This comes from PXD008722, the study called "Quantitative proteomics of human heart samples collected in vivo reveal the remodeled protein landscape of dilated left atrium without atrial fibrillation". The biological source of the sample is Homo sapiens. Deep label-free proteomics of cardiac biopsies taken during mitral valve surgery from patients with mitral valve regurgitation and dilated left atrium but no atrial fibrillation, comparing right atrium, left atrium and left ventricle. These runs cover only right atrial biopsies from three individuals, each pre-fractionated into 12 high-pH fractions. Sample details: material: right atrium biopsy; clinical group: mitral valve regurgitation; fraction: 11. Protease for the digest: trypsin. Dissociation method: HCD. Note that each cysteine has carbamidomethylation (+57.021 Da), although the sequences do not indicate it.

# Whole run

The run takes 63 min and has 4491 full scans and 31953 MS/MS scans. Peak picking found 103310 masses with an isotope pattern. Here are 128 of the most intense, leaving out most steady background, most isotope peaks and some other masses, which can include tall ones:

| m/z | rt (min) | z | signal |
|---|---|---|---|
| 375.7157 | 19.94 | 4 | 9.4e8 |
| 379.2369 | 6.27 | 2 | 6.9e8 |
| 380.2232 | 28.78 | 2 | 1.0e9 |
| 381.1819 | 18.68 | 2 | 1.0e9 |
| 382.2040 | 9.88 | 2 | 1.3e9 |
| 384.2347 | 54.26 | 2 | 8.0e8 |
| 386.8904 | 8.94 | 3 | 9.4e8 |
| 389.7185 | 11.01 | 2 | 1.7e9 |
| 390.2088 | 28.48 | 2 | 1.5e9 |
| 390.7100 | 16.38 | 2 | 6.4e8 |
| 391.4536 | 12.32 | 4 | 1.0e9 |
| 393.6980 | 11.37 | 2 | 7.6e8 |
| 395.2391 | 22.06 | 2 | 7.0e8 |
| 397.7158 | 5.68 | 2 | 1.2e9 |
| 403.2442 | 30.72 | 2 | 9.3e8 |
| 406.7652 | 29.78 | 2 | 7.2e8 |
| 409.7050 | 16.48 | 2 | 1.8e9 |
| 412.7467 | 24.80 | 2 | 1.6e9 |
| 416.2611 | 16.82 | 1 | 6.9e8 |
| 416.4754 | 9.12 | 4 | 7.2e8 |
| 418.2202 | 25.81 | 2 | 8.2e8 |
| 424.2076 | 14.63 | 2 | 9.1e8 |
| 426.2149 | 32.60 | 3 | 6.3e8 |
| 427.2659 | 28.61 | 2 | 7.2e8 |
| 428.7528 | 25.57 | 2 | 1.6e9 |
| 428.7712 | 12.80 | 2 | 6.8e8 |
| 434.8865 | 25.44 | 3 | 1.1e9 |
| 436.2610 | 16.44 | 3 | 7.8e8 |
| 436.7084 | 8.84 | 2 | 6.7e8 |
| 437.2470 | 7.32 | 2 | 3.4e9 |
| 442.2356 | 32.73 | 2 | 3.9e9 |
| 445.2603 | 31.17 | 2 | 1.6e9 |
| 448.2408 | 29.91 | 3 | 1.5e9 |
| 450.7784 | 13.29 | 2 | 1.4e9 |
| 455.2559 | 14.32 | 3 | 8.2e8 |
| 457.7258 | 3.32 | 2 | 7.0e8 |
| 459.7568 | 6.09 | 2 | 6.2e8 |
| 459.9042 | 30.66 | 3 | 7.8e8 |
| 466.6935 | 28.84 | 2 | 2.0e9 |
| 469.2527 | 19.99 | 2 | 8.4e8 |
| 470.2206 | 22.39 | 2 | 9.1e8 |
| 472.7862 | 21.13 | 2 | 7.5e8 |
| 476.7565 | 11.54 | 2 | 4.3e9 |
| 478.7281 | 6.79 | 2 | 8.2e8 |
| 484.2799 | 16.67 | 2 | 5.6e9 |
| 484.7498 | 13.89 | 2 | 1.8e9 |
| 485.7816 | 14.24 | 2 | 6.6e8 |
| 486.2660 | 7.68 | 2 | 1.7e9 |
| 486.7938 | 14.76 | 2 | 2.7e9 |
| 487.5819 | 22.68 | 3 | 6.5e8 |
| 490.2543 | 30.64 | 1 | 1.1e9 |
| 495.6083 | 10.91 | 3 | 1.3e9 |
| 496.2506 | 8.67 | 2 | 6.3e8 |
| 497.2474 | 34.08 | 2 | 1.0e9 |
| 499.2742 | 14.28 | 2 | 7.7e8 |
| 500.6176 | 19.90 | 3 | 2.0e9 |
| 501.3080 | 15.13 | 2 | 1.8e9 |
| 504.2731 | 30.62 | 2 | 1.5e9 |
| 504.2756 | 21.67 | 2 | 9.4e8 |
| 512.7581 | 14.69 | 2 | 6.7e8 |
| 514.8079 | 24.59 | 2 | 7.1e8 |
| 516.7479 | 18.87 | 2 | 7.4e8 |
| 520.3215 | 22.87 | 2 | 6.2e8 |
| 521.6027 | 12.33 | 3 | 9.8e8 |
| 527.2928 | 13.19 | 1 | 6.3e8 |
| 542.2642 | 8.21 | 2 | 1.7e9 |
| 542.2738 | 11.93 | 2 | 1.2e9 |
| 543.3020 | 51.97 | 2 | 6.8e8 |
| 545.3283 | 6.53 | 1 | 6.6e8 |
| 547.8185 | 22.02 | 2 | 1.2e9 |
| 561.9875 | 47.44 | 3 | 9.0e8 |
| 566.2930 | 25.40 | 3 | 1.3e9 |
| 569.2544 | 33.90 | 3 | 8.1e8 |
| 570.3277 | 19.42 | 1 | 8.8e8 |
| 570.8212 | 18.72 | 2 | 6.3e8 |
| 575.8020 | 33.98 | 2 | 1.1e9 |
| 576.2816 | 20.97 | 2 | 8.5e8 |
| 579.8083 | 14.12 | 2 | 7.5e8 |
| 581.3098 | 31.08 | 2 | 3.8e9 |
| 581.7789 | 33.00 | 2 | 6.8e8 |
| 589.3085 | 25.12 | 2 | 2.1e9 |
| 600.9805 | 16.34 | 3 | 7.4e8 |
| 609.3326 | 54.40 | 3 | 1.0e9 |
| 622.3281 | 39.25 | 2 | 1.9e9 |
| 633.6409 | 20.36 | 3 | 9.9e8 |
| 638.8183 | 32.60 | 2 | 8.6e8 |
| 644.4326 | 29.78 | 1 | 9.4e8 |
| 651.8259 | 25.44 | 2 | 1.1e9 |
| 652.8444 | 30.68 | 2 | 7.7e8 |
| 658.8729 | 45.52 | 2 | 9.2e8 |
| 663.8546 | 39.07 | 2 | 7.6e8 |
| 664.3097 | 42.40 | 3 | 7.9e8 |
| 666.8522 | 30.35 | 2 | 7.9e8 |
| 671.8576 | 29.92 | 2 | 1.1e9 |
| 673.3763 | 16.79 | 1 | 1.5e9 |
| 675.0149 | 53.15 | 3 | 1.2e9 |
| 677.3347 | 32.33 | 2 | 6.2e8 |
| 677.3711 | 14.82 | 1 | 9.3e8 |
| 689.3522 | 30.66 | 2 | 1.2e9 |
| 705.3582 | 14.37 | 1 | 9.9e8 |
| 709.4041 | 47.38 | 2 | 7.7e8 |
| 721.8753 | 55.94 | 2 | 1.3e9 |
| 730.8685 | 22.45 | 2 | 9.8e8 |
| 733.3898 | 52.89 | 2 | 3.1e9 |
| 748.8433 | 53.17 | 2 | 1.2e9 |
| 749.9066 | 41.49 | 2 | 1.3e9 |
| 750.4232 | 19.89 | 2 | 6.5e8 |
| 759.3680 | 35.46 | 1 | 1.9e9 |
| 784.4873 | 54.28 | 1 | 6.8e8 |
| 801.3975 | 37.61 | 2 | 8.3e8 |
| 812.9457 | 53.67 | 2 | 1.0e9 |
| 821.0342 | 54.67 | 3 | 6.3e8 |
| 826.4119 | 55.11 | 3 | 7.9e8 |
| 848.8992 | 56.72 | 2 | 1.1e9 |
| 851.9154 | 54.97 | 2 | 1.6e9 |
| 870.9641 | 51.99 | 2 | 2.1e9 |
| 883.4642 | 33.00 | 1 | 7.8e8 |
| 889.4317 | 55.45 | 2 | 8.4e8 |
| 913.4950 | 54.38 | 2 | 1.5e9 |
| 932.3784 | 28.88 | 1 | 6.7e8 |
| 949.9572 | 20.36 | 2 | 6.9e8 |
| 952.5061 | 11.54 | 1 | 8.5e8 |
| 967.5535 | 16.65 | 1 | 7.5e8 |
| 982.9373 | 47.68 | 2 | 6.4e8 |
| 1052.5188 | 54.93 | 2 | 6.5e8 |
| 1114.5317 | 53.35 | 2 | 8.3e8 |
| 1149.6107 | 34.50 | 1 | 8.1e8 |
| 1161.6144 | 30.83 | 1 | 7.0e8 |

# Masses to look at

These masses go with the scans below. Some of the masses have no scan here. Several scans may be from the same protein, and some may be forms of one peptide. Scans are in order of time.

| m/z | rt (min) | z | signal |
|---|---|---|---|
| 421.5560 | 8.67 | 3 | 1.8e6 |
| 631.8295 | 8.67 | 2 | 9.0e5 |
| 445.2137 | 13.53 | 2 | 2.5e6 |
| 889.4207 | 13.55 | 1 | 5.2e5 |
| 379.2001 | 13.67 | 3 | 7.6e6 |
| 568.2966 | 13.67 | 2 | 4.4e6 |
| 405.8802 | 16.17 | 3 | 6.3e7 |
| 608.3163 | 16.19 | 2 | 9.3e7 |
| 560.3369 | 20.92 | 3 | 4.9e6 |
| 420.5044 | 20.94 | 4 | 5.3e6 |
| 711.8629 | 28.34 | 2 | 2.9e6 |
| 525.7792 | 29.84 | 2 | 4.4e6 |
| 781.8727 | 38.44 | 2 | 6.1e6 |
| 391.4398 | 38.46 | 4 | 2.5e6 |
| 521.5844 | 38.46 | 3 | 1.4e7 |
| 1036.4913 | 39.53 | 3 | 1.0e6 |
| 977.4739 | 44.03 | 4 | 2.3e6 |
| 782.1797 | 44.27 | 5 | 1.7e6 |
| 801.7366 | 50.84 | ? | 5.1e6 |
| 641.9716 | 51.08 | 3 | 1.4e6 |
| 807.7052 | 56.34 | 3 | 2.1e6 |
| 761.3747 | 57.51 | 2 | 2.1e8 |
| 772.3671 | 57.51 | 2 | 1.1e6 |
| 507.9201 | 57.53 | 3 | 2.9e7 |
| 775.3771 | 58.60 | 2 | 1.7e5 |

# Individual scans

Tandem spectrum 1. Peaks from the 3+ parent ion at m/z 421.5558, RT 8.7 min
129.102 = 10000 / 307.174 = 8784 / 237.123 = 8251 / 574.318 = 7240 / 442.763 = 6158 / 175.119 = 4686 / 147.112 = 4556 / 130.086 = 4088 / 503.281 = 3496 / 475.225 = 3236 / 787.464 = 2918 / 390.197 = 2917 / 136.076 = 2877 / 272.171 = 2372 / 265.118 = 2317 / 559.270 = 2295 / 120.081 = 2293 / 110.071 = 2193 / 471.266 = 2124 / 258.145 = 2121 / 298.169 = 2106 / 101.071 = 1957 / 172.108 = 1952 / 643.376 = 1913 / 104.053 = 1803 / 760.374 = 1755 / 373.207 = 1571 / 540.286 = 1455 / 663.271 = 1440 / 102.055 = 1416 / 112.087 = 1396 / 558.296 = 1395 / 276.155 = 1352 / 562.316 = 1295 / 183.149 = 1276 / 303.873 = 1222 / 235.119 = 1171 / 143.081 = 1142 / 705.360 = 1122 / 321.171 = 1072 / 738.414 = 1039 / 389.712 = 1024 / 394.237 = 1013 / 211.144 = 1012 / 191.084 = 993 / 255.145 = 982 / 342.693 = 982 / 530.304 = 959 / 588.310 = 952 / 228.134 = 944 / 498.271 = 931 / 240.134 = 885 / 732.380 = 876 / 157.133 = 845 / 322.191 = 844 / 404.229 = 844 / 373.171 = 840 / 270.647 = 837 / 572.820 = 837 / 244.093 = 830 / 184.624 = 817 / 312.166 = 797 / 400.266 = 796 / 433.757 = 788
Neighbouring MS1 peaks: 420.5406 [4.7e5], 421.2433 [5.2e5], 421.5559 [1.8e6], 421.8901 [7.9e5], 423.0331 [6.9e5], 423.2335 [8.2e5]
Marked peaks: 147.11: y(1) +K, 276.16: y(2) +E, 390.20: y(3) +N, 503.28: y(4) +L, 574.32: y(5) +A, 705.36: y(6) +M, 471.27: b(4), 558.30: b(5) +S, 760.37: b(7) +MA, 129.10: y(1)-H2O, 130.09: y(1)-NH3, 258.15: y(2)-H2O, 373.17: y(3)-NH3, 540.29: b(5)-H2O, 270.65: b(5)-H2O²⁺, 530.30: a(5), 732.38: a(7), 102.06: imm E, 104.05: imm M, 112.09: imm R-NH3
Possible identities:
1. RKGESMALNEK - 99%
From: G protein-coupled receptor kinase 5 (GRK5, P34947)

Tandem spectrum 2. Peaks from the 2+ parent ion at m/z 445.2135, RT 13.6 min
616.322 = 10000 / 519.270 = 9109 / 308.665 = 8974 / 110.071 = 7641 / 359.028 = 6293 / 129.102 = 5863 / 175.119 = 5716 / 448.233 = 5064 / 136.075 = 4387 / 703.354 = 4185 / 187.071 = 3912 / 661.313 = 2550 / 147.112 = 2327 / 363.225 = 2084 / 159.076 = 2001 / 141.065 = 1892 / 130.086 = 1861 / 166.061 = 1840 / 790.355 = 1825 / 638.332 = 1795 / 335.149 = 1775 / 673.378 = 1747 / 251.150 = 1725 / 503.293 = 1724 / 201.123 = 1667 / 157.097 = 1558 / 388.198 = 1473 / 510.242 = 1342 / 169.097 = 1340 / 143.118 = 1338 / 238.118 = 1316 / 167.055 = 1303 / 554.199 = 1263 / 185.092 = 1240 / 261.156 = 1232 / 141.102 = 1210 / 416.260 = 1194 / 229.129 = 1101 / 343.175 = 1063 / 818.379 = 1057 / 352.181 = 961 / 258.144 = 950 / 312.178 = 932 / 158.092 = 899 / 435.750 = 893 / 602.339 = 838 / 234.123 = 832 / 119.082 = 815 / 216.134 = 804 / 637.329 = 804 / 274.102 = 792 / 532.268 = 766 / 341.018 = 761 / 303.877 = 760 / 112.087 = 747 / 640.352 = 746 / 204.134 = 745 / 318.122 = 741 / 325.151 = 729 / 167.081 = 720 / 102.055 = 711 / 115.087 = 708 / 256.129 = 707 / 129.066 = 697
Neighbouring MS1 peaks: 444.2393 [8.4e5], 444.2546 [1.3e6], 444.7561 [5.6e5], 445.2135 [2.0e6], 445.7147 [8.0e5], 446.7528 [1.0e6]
Marked peaks: 175.12: y(1) +R, 335.15: y(2) +C, 448.23: y(3) +L, 519.27: y(4) +A, 616.32: y(5) +P, 308.67: y(5)²⁺, 703.35: y(6) +S, 352.18: y(6)²⁺, 818.38: y(7) +D, 187.07: b(2) +AD, 274.10: b(3) +S, 158.09: y(1)-NH3, 318.12: y(2)-NH3, 343.18: y(6)-H2O²⁺, 159.08: a(2), 141.10: internal PA-CO, 157.10: internal SP-CO, 167.08: internal SP-H2O, 169.10: internal PA, 185.09: internal SP, 238.12: internal SPA-H2O, 256.13: internal SPA, 112.09: imm R-NH3
Possible identities:
1. ADSPALCR - 99%
From: Sphingomyelin phosphodiesterase (SMPD1, P17405)

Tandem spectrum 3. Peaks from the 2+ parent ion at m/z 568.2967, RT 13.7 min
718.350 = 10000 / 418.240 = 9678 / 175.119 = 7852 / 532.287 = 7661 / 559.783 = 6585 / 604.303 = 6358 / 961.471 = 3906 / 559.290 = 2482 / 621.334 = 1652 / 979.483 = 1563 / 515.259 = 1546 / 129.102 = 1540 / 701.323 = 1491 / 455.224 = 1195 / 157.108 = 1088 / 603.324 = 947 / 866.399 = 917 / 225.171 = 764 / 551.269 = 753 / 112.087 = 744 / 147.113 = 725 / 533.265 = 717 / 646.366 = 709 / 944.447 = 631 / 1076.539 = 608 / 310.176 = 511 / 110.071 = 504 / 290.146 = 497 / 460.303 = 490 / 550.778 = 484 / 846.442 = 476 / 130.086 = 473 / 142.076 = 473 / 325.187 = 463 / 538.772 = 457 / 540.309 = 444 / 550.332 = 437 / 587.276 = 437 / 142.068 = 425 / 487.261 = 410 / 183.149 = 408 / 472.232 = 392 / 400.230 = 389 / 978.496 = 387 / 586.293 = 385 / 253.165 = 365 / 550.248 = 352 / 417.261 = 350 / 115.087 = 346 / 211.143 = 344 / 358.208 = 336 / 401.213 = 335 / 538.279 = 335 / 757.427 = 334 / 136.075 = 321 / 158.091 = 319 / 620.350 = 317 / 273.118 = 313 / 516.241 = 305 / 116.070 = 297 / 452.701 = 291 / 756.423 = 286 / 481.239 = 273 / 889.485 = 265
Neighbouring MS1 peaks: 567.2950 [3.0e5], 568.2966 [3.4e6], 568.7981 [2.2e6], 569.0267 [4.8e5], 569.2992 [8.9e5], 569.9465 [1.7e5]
Marked peaks: 175.12: y(1) +R, 290.15: y(2) +D, 418.24: y(3) +K, 533.27: y(4) +N(+0.98), 604.30: y(5) +A, 866.40: y(7) +FD, 979.48: y(8) +L, 417.26: b(3) +RLF, 532.29: b(4) +D, 603.32: b(5) +A, 718.35: b(6) +N(+0.98), 846.44: b(7) +K, 961.47: b(8) +D, 481.24: b(8)²⁺, 157.11: y(1)-H2O, 158.09: y(1)-NH3, 273.12: y(2)-NH3, 401.21: y(3)-NH3, 516.24: y(4)-NH3, 587.28: y(5)-NH3, 253.17: b(2)-NH3, 400.23: b(3)-NH3, 515.26: b(4)-NH3, 586.29: b(5)-NH3, 701.32: b(6)-NH3, 944.45: b(8)-NH3, 472.23: b(8)-H2O²⁺, 559.29: parent-H2O²⁺, 559.78: parent-NH3²⁺, 112.09: imm R-NH3
Possible identities:
1. RLFDAN(+0.98)KDR - 99%
From: Glucose-6-phosphate isomerase (GPI, P06744)

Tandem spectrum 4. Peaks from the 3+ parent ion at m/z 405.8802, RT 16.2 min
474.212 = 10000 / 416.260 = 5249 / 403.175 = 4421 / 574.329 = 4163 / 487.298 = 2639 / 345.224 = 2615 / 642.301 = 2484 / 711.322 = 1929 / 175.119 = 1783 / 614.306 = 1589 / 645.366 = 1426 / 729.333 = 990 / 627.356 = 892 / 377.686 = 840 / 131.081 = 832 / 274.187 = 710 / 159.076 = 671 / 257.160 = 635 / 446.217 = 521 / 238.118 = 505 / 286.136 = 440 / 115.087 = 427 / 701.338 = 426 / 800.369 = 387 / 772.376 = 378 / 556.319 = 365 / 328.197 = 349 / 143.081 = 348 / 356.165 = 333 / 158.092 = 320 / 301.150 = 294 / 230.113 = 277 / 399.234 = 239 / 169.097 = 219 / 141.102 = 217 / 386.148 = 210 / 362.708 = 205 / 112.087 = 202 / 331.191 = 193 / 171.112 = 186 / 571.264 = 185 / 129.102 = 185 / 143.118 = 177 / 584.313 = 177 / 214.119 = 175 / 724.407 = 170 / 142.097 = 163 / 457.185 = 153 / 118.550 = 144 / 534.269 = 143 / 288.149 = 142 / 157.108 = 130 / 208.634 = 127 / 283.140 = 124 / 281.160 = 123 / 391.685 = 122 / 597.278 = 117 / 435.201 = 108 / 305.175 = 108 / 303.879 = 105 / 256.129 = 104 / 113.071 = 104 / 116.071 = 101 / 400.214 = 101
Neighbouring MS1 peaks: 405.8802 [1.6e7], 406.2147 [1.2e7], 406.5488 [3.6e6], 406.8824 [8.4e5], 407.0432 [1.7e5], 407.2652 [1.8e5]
Marked peaks: 175.12: y(1) +R, 274.19: y(2) +V, 345.22: y(3) +A, 416.26: y(4) +A, 208.63: y(4)²⁺, 487.30: y(5) +A, 574.33: y(6) +S, 645.37: y(7) +A, 288.15: b(2) +RM, 403.18: b(3) +D, 474.21: b(4) +A, 571.26: b(5) +P, 286.14: b(5)²⁺, 642.30: b(6) +A, 729.33: b(7) +S, 800.37: b(8) +A, 157.11: y(1)-H2O, 158.09: y(1)-NH3, 257.16: y(2)-NH3, 328.20: y(3)-NH3, 399.23: y(4)-NH3, 556.32: y(6)-H2O, 627.36: y(7)-H2O, 724.41: y(8)-H2O, 362.71: y(8)-H2O²⁺, 386.15: b(3)-NH3, 457.19: b(4)-NH3, 711.32: b(7)-H2O, 356.17: b(7)-H2O²⁺, 391.69: b(8)-H2O²⁺, 446.22: a(4), 614.31: a(6), 701.34: a(7), 772.38: a(8), 115.09: internal AA-CO, 131.08: internal AS-CO, 141.10: internal AP-CO, 143.08: internal AA, 143.12: internal AV-CO, 159.08: internal AS, 169.10: internal AP, 171.11: internal AV, 214.12: internal AAA, 230.11: internal ASA, 238.12: internal PAS-H2O, 256.13: internal PAS, 301.15: internal ASAA, 112.09: imm R-NH3
Possible identities:
1. RMDAPASAAAVR - 99%
From: Aflatoxin B1 aldehyde reductase member 2 (AKR7A2, O43488)

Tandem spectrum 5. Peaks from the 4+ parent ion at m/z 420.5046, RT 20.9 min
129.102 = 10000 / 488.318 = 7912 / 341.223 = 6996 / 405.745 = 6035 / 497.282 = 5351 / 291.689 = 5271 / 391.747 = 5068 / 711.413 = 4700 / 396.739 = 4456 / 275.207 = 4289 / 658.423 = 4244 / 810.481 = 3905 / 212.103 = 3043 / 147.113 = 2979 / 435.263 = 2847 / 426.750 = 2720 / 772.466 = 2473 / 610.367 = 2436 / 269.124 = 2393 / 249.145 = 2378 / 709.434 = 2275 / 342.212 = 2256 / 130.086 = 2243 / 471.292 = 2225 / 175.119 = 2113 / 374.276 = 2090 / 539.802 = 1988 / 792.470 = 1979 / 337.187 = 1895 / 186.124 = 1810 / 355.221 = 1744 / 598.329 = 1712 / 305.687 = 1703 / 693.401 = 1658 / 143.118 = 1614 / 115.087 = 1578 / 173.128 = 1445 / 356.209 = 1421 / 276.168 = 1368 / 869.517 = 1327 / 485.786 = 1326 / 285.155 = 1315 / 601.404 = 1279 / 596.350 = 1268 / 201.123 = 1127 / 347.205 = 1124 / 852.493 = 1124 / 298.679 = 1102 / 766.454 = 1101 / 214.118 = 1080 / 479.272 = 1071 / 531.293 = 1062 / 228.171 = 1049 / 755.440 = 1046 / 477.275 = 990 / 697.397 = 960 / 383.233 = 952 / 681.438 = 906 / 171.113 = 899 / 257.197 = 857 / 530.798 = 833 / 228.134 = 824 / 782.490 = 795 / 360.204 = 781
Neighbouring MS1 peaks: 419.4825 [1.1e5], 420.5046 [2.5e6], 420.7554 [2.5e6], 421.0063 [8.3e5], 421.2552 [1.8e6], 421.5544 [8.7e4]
Marked peaks: 147.11: y(1) +K, 275.21: y(2) +K, 374.28: y(3) +V, 488.32: y(4) +N, 601.40: y(5) +L, 658.42: y(6) +G, 772.47: y(7) +N, 869.52: y(8) +P, 435.26: y(8)²⁺, 485.79: y(9)²⁺ +T, 497.28: b(4), 249.15: b(4)²⁺, 610.37: b(5) +I, 305.69: b(5)²⁺, 709.43: b(6) +V, 355.22: b(6)²⁺, 810.48: b(7) +T, 405.75: b(7)²⁺, 539.80: b(10)²⁺ +PNG, 360.20: b(10)³⁺, 596.35: b(11)²⁺ +L, 129.10: y(1)-H2O, 130.09: y(1)-NH3, 257.20: y(2)-H2O, 471.29: y(4)-NH3, 755.44: y(7)-NH3, 852.49: y(8)-NH3, 426.75: y(8)-NH3²⁺, 477.28: y(9)-NH3²⁺, 479.27: b(4)-H2O, 792.47: b(7)-H2O, 396.74: b(7)-H2O²⁺, 530.80: b(10)-H2O²⁺, 531.29: b(10)-NH3²⁺, 681.44: a(6), 782.49: a(7), 143.12: internal GL-CO, 171.11: internal GL, 173.13: internal VT-CO, 186.12: internal NV-CO, 201.12: internal VT, 212.10: internal PN, 214.12: internal NV, 228.13: internal LN, 228.17: internal VK, 269.12: internal PNG, 285.16: internal NGL, 342.21: internal NVK
Possible identities:
1. RKPDIVTPNGLNVKK - 99%
From: Glycogen [starch] synthase, muscle (GYS1, P13807)

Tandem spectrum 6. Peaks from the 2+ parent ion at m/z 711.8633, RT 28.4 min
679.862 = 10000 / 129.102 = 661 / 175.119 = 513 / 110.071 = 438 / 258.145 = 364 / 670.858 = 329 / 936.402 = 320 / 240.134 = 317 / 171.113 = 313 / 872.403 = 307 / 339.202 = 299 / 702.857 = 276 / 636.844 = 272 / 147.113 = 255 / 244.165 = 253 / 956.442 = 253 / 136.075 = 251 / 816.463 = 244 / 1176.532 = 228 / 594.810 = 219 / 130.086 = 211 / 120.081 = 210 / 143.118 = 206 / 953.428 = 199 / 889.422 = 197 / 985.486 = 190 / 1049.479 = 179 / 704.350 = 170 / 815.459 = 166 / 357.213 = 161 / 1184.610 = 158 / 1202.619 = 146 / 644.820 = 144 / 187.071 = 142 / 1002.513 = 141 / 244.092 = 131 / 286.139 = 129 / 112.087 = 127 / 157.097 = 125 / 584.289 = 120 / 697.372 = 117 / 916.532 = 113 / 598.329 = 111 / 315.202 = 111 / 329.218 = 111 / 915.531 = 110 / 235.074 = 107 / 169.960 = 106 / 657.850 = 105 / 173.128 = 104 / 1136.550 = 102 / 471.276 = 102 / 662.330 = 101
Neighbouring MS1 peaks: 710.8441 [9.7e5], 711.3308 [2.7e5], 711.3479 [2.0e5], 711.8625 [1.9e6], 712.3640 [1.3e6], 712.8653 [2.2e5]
Marked peaks: 175.12: y(1) +R, 953.43: y(8), 662.33: y(12)²⁺, 171.11: b(2) +VA, 258.15: b(3) +S, 357.21: b(4) +V, 936.40: y(8)-NH3, 1002.51: y(9)-CH4SO, 1049.48: y(9)-NH3, 240.13: b(3)-H2O, 339.20: b(4)-H2O, 1184.61: b(12)-CH4SO, 143.12: a(2), 329.22: a(4), 679.86: parent-CH4SO²⁺, 702.86: parent-H2O²⁺, 112.09: imm R-NH3
Possible identities:
1. VASVLGTM(+15.99)EMGRR - 55%
2. VASVLGTMEM(+15.99)GRR - 45%
These differ only in where the modification sits.
From: Aflatoxin B1 aldehyde reductase member 2 (AKR7A2, O43488)

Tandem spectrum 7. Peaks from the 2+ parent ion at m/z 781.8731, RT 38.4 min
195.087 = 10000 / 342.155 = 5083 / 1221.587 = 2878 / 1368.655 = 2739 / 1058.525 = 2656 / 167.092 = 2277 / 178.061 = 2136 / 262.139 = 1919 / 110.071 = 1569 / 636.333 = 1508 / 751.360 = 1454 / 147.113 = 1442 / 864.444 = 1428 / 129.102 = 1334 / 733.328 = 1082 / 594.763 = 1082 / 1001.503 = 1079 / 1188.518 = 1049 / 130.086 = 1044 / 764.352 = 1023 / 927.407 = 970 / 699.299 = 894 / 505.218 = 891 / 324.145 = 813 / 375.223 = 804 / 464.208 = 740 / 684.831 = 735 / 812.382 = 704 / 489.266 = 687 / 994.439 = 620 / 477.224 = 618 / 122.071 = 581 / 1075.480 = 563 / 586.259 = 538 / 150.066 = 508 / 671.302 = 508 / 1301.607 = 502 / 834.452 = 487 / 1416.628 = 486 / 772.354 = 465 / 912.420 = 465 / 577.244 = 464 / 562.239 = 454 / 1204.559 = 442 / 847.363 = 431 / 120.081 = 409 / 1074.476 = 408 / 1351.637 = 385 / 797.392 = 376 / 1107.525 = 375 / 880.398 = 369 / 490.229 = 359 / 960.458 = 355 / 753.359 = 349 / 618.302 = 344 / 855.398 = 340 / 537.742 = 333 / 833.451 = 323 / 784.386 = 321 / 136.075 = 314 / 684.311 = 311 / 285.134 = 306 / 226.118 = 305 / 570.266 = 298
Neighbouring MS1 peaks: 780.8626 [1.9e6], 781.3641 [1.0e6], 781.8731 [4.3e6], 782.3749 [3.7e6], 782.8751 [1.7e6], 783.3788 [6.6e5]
Marked peaks: 147.11: y(1) +K, 262.14: y(2) +D, 375.22: y(3) +L, 489.27: y(4) +N, 636.33: y(5) +F, 751.36: y(6) +D, 864.44: y(7) +L, 1001.50: y(8) +H, 1058.53: y(9) +G, 1221.59: y(10) +Y, 1368.66: y(11) +F, 684.83: y(11)²⁺, 753.36: y(12)²⁺ +H, 195.09: b(2) +GH, 342.16: b(3) +F, 505.22: b(4) +Y, 562.24: b(5) +G, 699.30: b(6) +H, 812.38: b(7) +L, 927.41: b(8) +D, 464.21: b(8)²⁺, 1074.48: b(9) +F, 537.74: b(9)²⁺, 1188.52: b(10) +N, 594.76: b(10)²⁺, 1301.61: b(11) +L, 1416.63: b(12) +D, 129.10: y(1)-H2O, 130.09: y(1)-NH3, 1204.56: y(10)-NH3, 1351.64: y(11)-NH3, 324.15: b(3)-H2O, 167.09: a(2), 477.22: a(4), 671.30: a(6), 784.39: a(7), 285.13: internal HF, 490.23: internal LDFN, 110.07: imm H, 120.08: imm F, 136.08: imm Y
Possible identities:
1. GHFYGHLDFNLDK - 99%
From: Glycogen [starch] synthase, muscle (GYS1, P13807)

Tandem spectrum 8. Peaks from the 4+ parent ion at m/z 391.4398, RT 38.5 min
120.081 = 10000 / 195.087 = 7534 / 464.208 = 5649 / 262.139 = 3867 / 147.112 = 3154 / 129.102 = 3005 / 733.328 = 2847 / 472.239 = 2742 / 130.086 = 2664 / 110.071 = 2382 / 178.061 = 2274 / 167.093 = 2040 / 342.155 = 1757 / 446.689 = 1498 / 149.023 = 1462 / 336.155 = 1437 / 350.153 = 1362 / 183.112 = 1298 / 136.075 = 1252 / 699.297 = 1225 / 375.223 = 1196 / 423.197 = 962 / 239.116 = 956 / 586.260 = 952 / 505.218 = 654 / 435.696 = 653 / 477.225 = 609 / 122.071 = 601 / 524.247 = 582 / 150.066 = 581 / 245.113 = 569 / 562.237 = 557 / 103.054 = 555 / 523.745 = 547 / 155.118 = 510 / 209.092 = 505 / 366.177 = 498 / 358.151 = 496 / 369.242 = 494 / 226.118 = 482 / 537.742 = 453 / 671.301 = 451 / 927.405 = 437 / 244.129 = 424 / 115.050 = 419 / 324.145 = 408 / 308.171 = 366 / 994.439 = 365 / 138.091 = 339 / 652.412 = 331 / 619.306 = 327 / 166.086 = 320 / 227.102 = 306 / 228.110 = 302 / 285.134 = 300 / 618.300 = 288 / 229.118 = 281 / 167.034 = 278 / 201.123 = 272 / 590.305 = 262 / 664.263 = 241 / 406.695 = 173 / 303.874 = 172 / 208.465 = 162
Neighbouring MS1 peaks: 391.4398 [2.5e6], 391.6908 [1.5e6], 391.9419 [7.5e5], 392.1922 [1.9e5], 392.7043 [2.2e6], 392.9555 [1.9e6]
Same neutral mass as scan 7, in a different charge state and at about the same time. Shared peaks include that scan's b(5), b(6), b(8), b(8)²⁺, b(9)²⁺, y(1), y(2) and y(3).
Marked peaks: 147.11: y(1) +K, 262.14: y(2) +D, 375.22: y(3) +L, 195.09: b(2) +GH, 342.16: b(3) +F, 505.22: b(4) +Y, 562.24: b(5) +G, 699.30: b(6) +H, 350.15: b(6)²⁺, 406.70: b(7)²⁺ +L, 927.41: b(8) +D, 464.21: b(8)²⁺, 537.74: b(9)²⁺ +F, 129.10: y(1)-H2O, 130.09: y(1)-NH3, 244.13: y(2)-H2O, 245.11: y(2)-NH3, 472.24: y(4)-NH3, 619.31: y(5)-NH3, 324.15: b(3)-H2O, 167.09: a(2), 477.23: a(4), 671.30: a(6), 201.12: internal LD-CO, 229.12: internal LD, 285.13: internal HF, 308.17: internal GHL, 358.15: internal YGH, 366.18: internal HLD, 423.20: internal GHLD, 110.07: imm H, 120.08: imm F, 136.08: imm Y
Possible identities:
1. GHFYGHLDFNLDK - 99%
From: Glycogen [starch] synthase, muscle (GYS1, P13807)

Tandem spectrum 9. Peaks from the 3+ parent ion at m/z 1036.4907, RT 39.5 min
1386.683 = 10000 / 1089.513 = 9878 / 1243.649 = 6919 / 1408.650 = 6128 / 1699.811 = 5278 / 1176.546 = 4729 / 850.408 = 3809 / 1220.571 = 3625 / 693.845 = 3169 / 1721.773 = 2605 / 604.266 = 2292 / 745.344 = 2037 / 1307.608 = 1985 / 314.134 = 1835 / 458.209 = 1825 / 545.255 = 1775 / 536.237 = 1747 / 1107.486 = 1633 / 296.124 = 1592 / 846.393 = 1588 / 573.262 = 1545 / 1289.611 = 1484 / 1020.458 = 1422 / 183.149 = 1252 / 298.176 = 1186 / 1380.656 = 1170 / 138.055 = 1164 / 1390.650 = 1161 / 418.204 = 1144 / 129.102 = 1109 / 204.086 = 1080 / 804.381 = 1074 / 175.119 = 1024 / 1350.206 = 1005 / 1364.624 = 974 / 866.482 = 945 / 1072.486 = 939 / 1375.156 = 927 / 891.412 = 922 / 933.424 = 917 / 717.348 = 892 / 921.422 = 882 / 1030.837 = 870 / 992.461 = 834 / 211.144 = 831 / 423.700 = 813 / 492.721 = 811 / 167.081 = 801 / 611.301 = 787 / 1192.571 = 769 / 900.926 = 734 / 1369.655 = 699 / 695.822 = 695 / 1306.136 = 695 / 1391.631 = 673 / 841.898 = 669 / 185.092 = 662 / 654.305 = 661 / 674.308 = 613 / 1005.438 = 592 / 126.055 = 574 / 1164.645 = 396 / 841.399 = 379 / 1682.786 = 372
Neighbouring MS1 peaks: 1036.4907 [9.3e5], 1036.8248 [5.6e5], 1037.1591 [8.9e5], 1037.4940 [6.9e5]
Marked peaks: 418.20: y(3) +ERN, 604.27: y(5) +GE, 717.35: y(6) +L, 804.38: y(7) +S, 891.41: y(8) +S, 992.46: y(9) +T, 1089.51: y(10) +P, 545.26: y(10)²⁺, 1176.55: y(11) +S, 1386.68: y(13) +PL, 693.85: y(13)²⁺, 1699.81: y(16) +PSE, 850.41: y(16)²⁺, 900.93: y(17)²⁺ +T, 1375.16: y(27)²⁺, 573.26: b(5), 674.31: b(6) +T, 745.34: b(7) +A, 846.39: b(8) +T, 423.70: b(8)²⁺, 933.42: b(9) +S, 1020.46: b(10) +S, 1107.49: b(11) +S, 1220.57: b(12) +L, 1307.61: b(13) +S, 654.31: b(13)²⁺, 1408.65: b(14) +T, 1721.77: b(17) +PSE, 1072.49: y(10)-NH3, 1369.66: y(13)-NH3, 1682.79: y(16)-NH3, 841.40: y(16)-H2O²⁺, 841.90: y(16)-NH3²⁺, 458.21: b(9)-H2O²⁺, 1390.65: b(14)-H2O, 1391.63: b(14)-NH3, 695.82: b(14)-H2O²⁺, 1192.57: a(12), 1380.66: a(14), 167.08: internal PS-H2O, 183.15: internal PL-CO, 185.09: internal PS, 211.14: internal PL, 296.12: internal PSE-H2O, 298.18: internal PLS, 314.13: internal PSE, 611.30: internal PSEPLS
Possible identities:
1. RN(+0.98)SVDTATSSSLSTPSEPLSPTSSLGEERN - 95%
From: Glycogen [starch] synthase, muscle (GYS1, P13807)

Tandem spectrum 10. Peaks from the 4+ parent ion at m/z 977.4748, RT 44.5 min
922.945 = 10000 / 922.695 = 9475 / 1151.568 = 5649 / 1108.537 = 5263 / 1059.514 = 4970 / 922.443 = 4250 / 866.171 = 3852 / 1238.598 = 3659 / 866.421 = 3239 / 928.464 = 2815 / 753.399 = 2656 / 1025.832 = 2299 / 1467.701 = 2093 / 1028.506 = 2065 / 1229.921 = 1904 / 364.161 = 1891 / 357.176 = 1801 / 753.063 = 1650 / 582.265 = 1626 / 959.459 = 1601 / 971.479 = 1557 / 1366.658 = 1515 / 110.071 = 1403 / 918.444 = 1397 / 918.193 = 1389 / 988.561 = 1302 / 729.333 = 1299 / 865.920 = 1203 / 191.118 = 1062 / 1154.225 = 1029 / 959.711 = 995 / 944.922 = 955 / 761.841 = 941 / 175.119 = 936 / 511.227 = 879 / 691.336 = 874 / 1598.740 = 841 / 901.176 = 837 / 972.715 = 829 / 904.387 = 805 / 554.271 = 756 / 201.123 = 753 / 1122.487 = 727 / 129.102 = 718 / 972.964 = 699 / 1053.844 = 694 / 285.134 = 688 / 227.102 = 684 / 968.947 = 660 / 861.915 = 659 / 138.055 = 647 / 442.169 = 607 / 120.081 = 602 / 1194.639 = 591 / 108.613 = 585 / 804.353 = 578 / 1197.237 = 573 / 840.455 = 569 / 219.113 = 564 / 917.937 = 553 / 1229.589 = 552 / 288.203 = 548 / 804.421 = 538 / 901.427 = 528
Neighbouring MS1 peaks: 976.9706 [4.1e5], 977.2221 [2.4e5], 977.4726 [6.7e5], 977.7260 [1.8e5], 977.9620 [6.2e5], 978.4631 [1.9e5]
Marked peaks: 175.12: y(1) +R, 840.46: y(8), 1194.64: y(12), 753.06: y(21)³⁺, 928.46: y(26)³⁺, 971.48: y(27)³⁺ +E, 1025.83: y(28)³⁺ +Y, 1059.51: y(29)³⁺ +T, 1108.54: y(30)³⁺ +F, 1154.23: y(31)³⁺ +H, 1197.24: y(32)³⁺ +E, 1229.59: y(33)³⁺ +P, 922.44: y(33)⁴⁺, 219.11: b(2) +AF, 582.27: b(5) +PEH, 729.33: b(6) +F, 1122.49: b(9) +TYE, 191.12: a(2), 554.27: a(5), 972.72: parent-NH3⁴⁺, 364.16: internal PEH, 511.23: internal FPEH, 110.07: imm H, 120.08: imm F, 753.40: y(21)³⁺ iso1, 922.70: y(33)⁴⁺ iso1, 922.95: y(33)⁴⁺ iso2, 972.96: parent-NH3⁴⁺ iso1, 1229.92: y(33)³⁺ iso1
Possible identities:
1. AFPEHFTYEPNEADAAQGYRYPRPASVPPSPSLSR as its M+2 isotope - 90%
From: Glycogen [starch] synthase, muscle (GYS1, P13807)

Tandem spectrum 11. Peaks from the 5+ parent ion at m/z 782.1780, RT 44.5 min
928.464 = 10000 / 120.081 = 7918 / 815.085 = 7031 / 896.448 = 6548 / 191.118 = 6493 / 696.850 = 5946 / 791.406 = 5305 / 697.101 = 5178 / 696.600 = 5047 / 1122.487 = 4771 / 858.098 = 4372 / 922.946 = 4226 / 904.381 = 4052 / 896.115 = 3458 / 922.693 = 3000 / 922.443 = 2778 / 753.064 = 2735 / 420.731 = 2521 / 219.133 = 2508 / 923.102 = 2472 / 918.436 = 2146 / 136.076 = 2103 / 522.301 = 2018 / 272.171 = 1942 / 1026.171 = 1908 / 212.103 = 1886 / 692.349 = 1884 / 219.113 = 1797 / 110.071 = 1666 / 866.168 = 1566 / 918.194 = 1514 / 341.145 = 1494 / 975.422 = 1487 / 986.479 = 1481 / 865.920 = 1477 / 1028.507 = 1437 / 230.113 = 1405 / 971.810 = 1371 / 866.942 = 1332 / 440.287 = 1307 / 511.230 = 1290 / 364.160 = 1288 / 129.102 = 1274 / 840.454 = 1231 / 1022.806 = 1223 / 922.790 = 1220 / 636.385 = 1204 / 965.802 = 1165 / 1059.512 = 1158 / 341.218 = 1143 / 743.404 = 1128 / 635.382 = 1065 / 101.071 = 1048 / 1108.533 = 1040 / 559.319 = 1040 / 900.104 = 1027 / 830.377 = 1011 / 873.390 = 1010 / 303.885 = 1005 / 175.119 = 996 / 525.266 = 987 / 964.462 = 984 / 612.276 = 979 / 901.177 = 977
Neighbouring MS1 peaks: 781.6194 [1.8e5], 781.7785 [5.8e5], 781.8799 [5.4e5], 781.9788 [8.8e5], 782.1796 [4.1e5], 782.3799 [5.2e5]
Marked peaks: 175.12: y(1) +R, 559.32: y(5), 743.40: y(7) +PS, 840.45: y(8) +P, 420.73: y(8)²⁺, 753.06: y(21)³⁺, 791.41: y(22)³⁺ +D, 815.09: y(23)³⁺ +A, 858.10: y(24)³⁺ +E, 896.12: y(25)³⁺ +N, 928.46: y(26)³⁺ +P, 1059.51: y(29)³⁺ +TYE, 1108.53: y(30)³⁺ +F, 219.11: b(2) +AF, 830.38: b(7), 1122.49: b(9) +YE, 191.12: a(2), 212.10: internal PN, 341.15: internal EPN, 364.16: internal PEH, 511.23: internal FPEH, 612.28: internal PEHFT, 101.07: imm Q, 110.07: imm H, 120.08: imm F, 136.08: imm Y, 896.45: y(25)³⁺ iso1
Possible identities:
1. AFPEHFTYEPNEADAAQGYRYPRPASVPPSPSLSR as its M+2 isotope - 45%
2. AFPEHFTYEPN(+0.98)EADAAQGYRYPRPASVPPSPSLSR as its M+1 isotope - 35%
3. AFPEHFTYEPNEADAAQ(+0.98)GYRYPRPASVPPSPSLSR as its M+1 isotope - 10%
The extra dalton could be deamidation or an isotope peak.
From: Glycogen [starch] synthase, muscle (GYS1, P13807)

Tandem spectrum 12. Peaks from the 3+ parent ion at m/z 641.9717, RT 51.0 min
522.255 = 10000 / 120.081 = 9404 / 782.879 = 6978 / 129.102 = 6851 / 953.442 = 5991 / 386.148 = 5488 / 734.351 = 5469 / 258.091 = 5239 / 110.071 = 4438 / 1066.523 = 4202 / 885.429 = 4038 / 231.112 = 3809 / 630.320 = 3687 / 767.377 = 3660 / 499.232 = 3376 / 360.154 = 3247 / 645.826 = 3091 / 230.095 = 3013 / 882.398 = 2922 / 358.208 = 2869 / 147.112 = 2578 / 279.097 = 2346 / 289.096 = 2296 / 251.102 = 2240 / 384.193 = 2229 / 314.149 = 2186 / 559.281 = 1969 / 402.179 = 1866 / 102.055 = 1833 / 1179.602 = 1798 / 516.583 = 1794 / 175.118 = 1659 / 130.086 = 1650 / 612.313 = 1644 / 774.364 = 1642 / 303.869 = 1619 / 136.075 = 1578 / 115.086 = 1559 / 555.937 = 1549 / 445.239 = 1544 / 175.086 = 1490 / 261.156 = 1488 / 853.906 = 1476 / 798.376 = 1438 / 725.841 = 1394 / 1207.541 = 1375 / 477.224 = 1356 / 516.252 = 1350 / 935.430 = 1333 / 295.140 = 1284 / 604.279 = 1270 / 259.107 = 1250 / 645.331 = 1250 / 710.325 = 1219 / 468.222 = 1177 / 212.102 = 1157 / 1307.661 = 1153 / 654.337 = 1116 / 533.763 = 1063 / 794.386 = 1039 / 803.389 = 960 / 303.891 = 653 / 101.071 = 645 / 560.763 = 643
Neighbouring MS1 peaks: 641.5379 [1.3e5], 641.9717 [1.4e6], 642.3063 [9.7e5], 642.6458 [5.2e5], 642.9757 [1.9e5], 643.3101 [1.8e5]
Marked peaks: 147.11: y(1) +K, 261.16: y(2) +N, 358.21: y(3) +P, 445.24: y(4) +S, 559.28: y(5) +N, 630.32: y(6) +A, 767.38: y(7) +H, 384.19: y(7)²⁺, 882.40: y(8) +D, 953.44: y(9) +A, 477.22: y(9)²⁺, 1066.52: y(10) +L, 533.76: y(10)²⁺, 1179.60: y(11) +L, 1307.66: y(12) +Q, 654.34: y(12)²⁺, 734.35: y(13)²⁺ +C, 782.88: y(14)²⁺ +P, 522.26: y(14)³⁺, 555.94: y(15)³⁺ +T, 259.11: b(2) +(-17.03)-QF, 360.15: b(3) +T, 129.10: y(1)-H2O, 130.09: y(1)-NH3, 612.31: y(6)-H2O, 935.43: y(9)-H2O, 468.22: y(9)-H2O²⁺, 645.33: y(12)-H2O²⁺, 645.83: y(12)-NH3²⁺, 725.84: y(13)-NH3²⁺, 774.36: y(14)-NH3²⁺, 231.11: a(2), 212.10: internal PN, 230.10: internal PC-CO, 258.09: internal PC, 289.10: internal CQ, 386.15: internal PCQ, 402.18: internal CQL, 499.23: internal PCQL, 101.07: imm Q, 110.07: imm H, 120.08: imm F
Possible identities:
1. (-17.03)-QFTPCQLLADHANSPNK - 99%
From: Trifunctional enzyme subunit alpha, mitochondrial (HADHA, P40939)

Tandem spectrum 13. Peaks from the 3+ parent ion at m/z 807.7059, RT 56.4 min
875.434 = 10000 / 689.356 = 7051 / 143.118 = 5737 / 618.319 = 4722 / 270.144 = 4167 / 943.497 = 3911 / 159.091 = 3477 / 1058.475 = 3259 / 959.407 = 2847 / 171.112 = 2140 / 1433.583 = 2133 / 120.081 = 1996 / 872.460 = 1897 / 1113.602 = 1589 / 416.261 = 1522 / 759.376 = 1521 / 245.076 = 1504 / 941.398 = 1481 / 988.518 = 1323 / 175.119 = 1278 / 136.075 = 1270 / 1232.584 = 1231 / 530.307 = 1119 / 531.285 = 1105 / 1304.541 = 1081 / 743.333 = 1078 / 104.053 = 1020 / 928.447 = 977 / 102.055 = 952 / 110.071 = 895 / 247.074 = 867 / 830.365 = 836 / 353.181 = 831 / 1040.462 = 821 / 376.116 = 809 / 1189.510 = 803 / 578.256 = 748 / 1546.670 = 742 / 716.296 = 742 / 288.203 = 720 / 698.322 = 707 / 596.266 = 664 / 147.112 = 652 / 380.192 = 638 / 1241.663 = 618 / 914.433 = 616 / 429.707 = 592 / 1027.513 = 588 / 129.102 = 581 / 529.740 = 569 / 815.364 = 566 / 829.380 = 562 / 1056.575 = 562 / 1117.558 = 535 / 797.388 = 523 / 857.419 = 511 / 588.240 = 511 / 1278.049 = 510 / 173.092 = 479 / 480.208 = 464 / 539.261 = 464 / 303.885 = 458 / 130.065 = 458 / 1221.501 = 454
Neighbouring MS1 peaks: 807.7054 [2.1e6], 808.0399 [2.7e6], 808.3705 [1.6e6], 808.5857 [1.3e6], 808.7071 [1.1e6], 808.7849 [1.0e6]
Marked peaks: 175.12: y(1) +R, 288.20: y(2) +I, 416.26: y(3) +Q, 531.29: y(4) +D, 618.32: y(5) +S, 689.36: y(6) +A, 875.43: y(7) +W, 988.52: y(8) +I, 1117.56: y(9) +E, 1232.58: y(10) +N(+0.98), 380.19: b(3) +ELH, 596.27: b(5) +SE, 743.33: b(6) +F, 830.37: b(7) +S, 959.41: b(8) +E, 480.21: b(8)²⁺, 1058.48: b(9) +V, 529.74: b(9)²⁺, 1189.51: b(10) +M, 1304.54: b(11) +N(+0.98), 1433.58: b(12) +E, 1546.67: b(13) +I, 857.42: y(7)-H2O, 429.71: y(7)-NH3²⁺, 578.26: b(5)-H2O, 941.40: b(8)-H2O, 1040.46: b(9)-H2O, 102.06: a(1), 245.08: internal N(+0.98)E, 247.07: internal MN(+0.98), 376.12: internal MN(+0.98)E, 104.05: imm M, 110.07: imm H, 120.08: imm F, 159.09: imm W
Possible identities:
1. ELHSEFSEVMN(+0.98)EIWASDQIR - 99%
From: Trifunctional enzyme subunit alpha, mitochondrial (HADHA, P40939)

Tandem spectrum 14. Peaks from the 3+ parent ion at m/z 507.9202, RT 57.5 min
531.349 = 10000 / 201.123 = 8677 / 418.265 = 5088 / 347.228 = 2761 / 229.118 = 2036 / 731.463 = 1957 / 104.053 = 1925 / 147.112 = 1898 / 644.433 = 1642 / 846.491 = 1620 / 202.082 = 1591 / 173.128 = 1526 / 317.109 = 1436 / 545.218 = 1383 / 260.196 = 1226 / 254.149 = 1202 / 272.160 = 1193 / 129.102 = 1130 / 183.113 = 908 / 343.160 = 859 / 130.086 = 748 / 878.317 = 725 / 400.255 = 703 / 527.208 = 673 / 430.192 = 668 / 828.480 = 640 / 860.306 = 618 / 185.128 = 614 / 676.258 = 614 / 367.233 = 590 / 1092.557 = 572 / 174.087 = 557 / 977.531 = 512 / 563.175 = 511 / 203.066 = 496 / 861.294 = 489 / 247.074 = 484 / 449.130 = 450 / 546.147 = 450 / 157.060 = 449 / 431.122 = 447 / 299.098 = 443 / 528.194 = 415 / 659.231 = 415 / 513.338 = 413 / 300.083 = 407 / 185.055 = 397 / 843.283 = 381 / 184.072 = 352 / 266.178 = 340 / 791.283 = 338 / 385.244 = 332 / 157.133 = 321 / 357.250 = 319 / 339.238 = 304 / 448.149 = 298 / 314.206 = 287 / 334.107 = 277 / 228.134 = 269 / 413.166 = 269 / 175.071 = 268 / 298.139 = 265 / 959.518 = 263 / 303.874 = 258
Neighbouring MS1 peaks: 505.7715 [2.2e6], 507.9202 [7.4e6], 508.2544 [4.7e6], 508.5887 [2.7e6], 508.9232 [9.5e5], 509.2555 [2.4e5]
Marked peaks: 147.11: y(1) +K, 260.20: y(2) +L, 347.23: y(3) +S, 418.27: y(4) +A, 531.35: y(5) +L, 266.18: y(5)²⁺, 644.43: y(6) +I, 731.46: y(7) +S, 846.49: y(8) +D, 977.53: y(9) +M, 1092.56: y(10) +D, 229.12: b(2) +DL, 343.16: b(3) +N, 430.19: b(4) +S, 545.22: b(5) +D, 676.26: b(6) +M, 791.28: b(7) +D, 878.32: b(8) +S, 129.10: y(1)-H2O, 130.09: y(1)-NH3, 400.26: y(4)-H2O, 513.34: y(5)-H2O, 314.21: y(6)-NH3²⁺, 828.48: y(8)-H2O, 959.52: y(9)-H2O, 413.17: b(4)-NH3, 527.21: b(5)-H2O, 528.19: b(5)-NH3, 659.23: b(6)-NH3, 860.31: b(8)-H2O, 861.29: b(8)-NH3, 201.12: a(2), 157.13: internal LA-CO, 174.09: internal NS-CO, 175.07: internal SD-CO, 184.07: internal NS-H2O, 185.06: internal SD-H2O, 185.13: internal LA, 202.08: internal NS, 203.07: internal SD, 228.13: internal LN, 247.07: internal DM, 254.15: internal LAS-H2O, 272.16: internal LAS, 299.10: internal NSD-H2O, 317.11: internal NSD, 334.11: internal SDM, 385.24: internal SILA, 448.15: internal NSDM, 449.13: internal SDMD, 104.05: imm M
Possible identities:
1. DLNSDMDSILASLK - 99%
From: Trifunctional enzyme subunit alpha, mitochondrial (HADHA, P40939)

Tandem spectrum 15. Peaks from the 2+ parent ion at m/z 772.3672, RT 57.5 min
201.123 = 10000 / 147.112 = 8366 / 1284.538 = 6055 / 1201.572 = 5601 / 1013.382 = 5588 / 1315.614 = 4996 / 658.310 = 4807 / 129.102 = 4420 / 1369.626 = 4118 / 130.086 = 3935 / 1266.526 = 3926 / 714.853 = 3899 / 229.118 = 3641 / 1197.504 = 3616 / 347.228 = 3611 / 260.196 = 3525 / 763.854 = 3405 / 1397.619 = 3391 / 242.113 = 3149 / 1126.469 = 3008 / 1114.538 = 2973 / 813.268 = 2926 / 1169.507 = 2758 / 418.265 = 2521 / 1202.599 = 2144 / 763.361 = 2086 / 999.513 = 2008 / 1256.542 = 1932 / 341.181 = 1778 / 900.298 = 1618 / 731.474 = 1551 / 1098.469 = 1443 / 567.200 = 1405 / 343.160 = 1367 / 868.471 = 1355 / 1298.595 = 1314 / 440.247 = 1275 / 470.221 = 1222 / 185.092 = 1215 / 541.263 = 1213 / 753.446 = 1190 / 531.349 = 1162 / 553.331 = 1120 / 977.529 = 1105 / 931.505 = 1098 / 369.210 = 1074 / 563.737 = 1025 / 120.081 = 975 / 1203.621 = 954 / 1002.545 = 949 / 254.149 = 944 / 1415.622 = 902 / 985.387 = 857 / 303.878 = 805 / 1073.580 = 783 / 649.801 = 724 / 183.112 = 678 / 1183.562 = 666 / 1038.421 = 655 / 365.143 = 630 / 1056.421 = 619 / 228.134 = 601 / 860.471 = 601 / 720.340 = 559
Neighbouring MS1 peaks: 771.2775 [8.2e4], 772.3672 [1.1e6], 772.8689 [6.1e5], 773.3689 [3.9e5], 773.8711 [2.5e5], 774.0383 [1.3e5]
Compared with scan 14, the neutral mass is about 21.98 Da heavier. The peaks in common include scan 14's b(2), b(3), y(1), y(2), y(3), y(4), y(5) and y(9). Shifted by that mass: scan 14's b(5) to 567.20, b(7) to 813.27, b(8) to 900.30, y(10) to 1114.54.
Marked peaks: 147.11: y(1) +K, 260.20: y(2) +L, 347.23: y(3) +S, 418.27: y(4) +A, 531.35: y(5) +L, 977.53: y(9), 1114.54: y(10) +D(+21.98), 1201.57: y(11) +S, 1315.61: y(12) +N, 658.31: y(12)²⁺, 714.85: y(13)²⁺ +L, 229.12: b(2) +DL, 343.16: b(3) +N, 567.20: b(5) +SD(+21.98), 813.27: b(7) +MD, 900.30: b(8) +S, 1013.38: b(9) +I, 1126.47: b(10) +L, 1197.50: b(11) +A, 1284.54: b(12) +S, 1397.62: b(13) +L, 129.10: y(1)-H2O, 130.09: y(1)-NH3, 1183.56: y(11)-H2O, 1298.60: y(12)-NH3, 649.80: y(12)-NH3²⁺, 1266.53: b(12)-H2O, 201.12: a(2), 985.39: a(9), 1098.47: a(10), 1169.51: a(11), 1256.54: a(12), 1369.63: a(13), 763.36: parent-H2O²⁺, 763.85: parent-NH3²⁺, 228.13: internal LN
Possible identities:
1. DLNSDMDSILASLK + a sodium ion in place of a proton (+21.982 Da) (site open) - 90%
From: Trifunctional enzyme subunit alpha, mitochondrial (HADHA, P40939)

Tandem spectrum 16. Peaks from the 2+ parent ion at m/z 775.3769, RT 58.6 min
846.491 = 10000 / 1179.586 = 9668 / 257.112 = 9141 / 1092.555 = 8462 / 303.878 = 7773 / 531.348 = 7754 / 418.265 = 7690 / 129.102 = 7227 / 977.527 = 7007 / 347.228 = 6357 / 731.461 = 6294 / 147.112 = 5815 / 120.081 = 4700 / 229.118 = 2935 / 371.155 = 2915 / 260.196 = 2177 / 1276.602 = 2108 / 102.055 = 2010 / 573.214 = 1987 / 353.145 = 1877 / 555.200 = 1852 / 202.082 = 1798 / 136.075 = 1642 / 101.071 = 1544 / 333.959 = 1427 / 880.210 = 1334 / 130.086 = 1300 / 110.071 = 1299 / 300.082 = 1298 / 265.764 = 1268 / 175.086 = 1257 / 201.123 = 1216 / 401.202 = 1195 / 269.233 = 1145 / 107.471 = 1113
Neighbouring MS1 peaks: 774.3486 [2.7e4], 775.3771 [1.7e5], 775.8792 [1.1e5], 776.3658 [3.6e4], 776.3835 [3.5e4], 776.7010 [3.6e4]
Against scan 14, this peptide measures about 28.00 Da heavier. The peaks in common include that scan's y(2), y(3), y(4), y(5), y(7), y(8), y(9) and y(10). Shifted by that mass: scan 14's b(2) to 257.11, b(3) to 371.16, b(5) to 573.21.
Marked peaks: 147.11: y(1) +K, 260.20: y(2) +L, 347.23: y(3) +S, 418.27: y(4) +A, 531.35: y(5) +L, 731.46: y(7) +SI, 846.49: y(8) +D, 977.53: y(9) +M, 1092.56: y(10) +D, 1179.59: y(11) +S, 257.11: b(2) +(+27.99)-DL, 371.16: b(3) +N, 573.21: b(5) +SD, 129.10: y(1)-H2O, 130.09: y(1)-NH3, 1276.60: y(12)-NH3, 353.15: b(3)-H2O, 555.20: b(5)-H2O, 229.12: a(2), 201.12: internal SI, 202.08: internal NS
Possible identities:
1. (+27.99)-DLNSDMDSILASLK - 80%
From: Trifunctional enzyme subunit alpha, mitochondrial (HADHA, P40939), if the peptide is right

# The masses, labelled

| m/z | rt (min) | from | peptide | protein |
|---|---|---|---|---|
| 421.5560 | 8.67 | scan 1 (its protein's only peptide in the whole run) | RKGESMALNEK | GRK5 (rests on one peptide) |
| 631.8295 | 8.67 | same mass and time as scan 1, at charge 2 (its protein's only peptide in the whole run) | RKGESMALNEK | GRK5 (rests on one peptide) |
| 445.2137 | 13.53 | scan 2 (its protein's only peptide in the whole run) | ADSPALCR | SMPD1 (rests on one peptide) |
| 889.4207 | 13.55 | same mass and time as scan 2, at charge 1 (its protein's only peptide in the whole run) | ADSPALCR | SMPD1 (rests on one peptide) |
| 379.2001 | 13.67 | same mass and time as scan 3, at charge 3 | RLFDAN(+0.98)KDR | GPI |
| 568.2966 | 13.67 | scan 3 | RLFDAN(+0.98)KDR | GPI |
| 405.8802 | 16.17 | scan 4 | RMDAPASAAAVR | AKR7A2 |
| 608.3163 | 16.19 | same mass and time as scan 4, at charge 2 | RMDAPASAAAVR | AKR7A2 |
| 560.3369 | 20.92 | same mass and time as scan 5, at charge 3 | RKPDIVTPNGLNVKK | GYS1 |
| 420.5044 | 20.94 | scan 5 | RKPDIVTPNGLNVKK | GYS1 |
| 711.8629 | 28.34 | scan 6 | VASVLGTM(+15.99)EMGRR (site uncertain) | AKR7A2 |
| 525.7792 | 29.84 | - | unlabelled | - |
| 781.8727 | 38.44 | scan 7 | GHFYGHLDFNLDK | GYS1 |
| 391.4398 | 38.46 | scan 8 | GHFYGHLDFNLDK | GYS1 |
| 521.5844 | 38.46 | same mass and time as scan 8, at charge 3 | GHFYGHLDFNLDK | GYS1 |
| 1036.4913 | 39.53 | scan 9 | RN(+0.98)SVDTATSSSLSTPSEPLSPTSSLGEERN | GYS1 |
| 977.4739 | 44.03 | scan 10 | AFPEHFTYEPNEADAAQGYRYPRPASVPPSPSLSR as its M+2 isotope | GYS1 |
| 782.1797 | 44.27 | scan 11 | AFPEHFTYEPNEADAAQGYRYPRPASVPPSPSLSR as its M+2 isotope (uncertain) | GYS1 |
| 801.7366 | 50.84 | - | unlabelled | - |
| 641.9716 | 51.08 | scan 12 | (-17.03)-QFTPCQLLADHANSPNK | HADHA |
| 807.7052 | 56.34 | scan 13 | ELHSEFSEVMN(+0.98)EIWASDQIR | HADHA |
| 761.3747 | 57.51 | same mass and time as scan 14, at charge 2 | DLNSDMDSILASLK | HADHA |
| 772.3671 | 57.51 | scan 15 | DLNSDMDSILASLK with a sodium ion in place of a proton (+21.982 Da) (unlocalised) | HADHA |
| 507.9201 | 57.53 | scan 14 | DLNSDMDSILASLK | HADHA |
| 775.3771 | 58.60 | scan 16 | (+27.99)-DLNSDMDSILASLK (uncertain) | HADHA, if the peptide is right |

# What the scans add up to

- Scans 4 and 6: 2 peptides of Aflatoxin B1 aldehyde reductase member 2 (AKR7A2, O43488). These scans cover residues 38-61 of its 359 residues.
- Scans 5, 7, 8, 9, 10 and 11: 4 peptides of Glycogen [starch] synthase, muscle (GYS1, P13807). These scans cover residues 272-286, 310-322, 616-650 and 708-737 of its 737 residues.
- Scans 12, 13, 14 and 15: 3 peptides of Trifunctional enzyme subunit alpha, mitochondrial (HADHA, P40939). These scans cover residues 67-86, 647-660 and 743-759 of its 763 residues. Scan 16 may belong here too.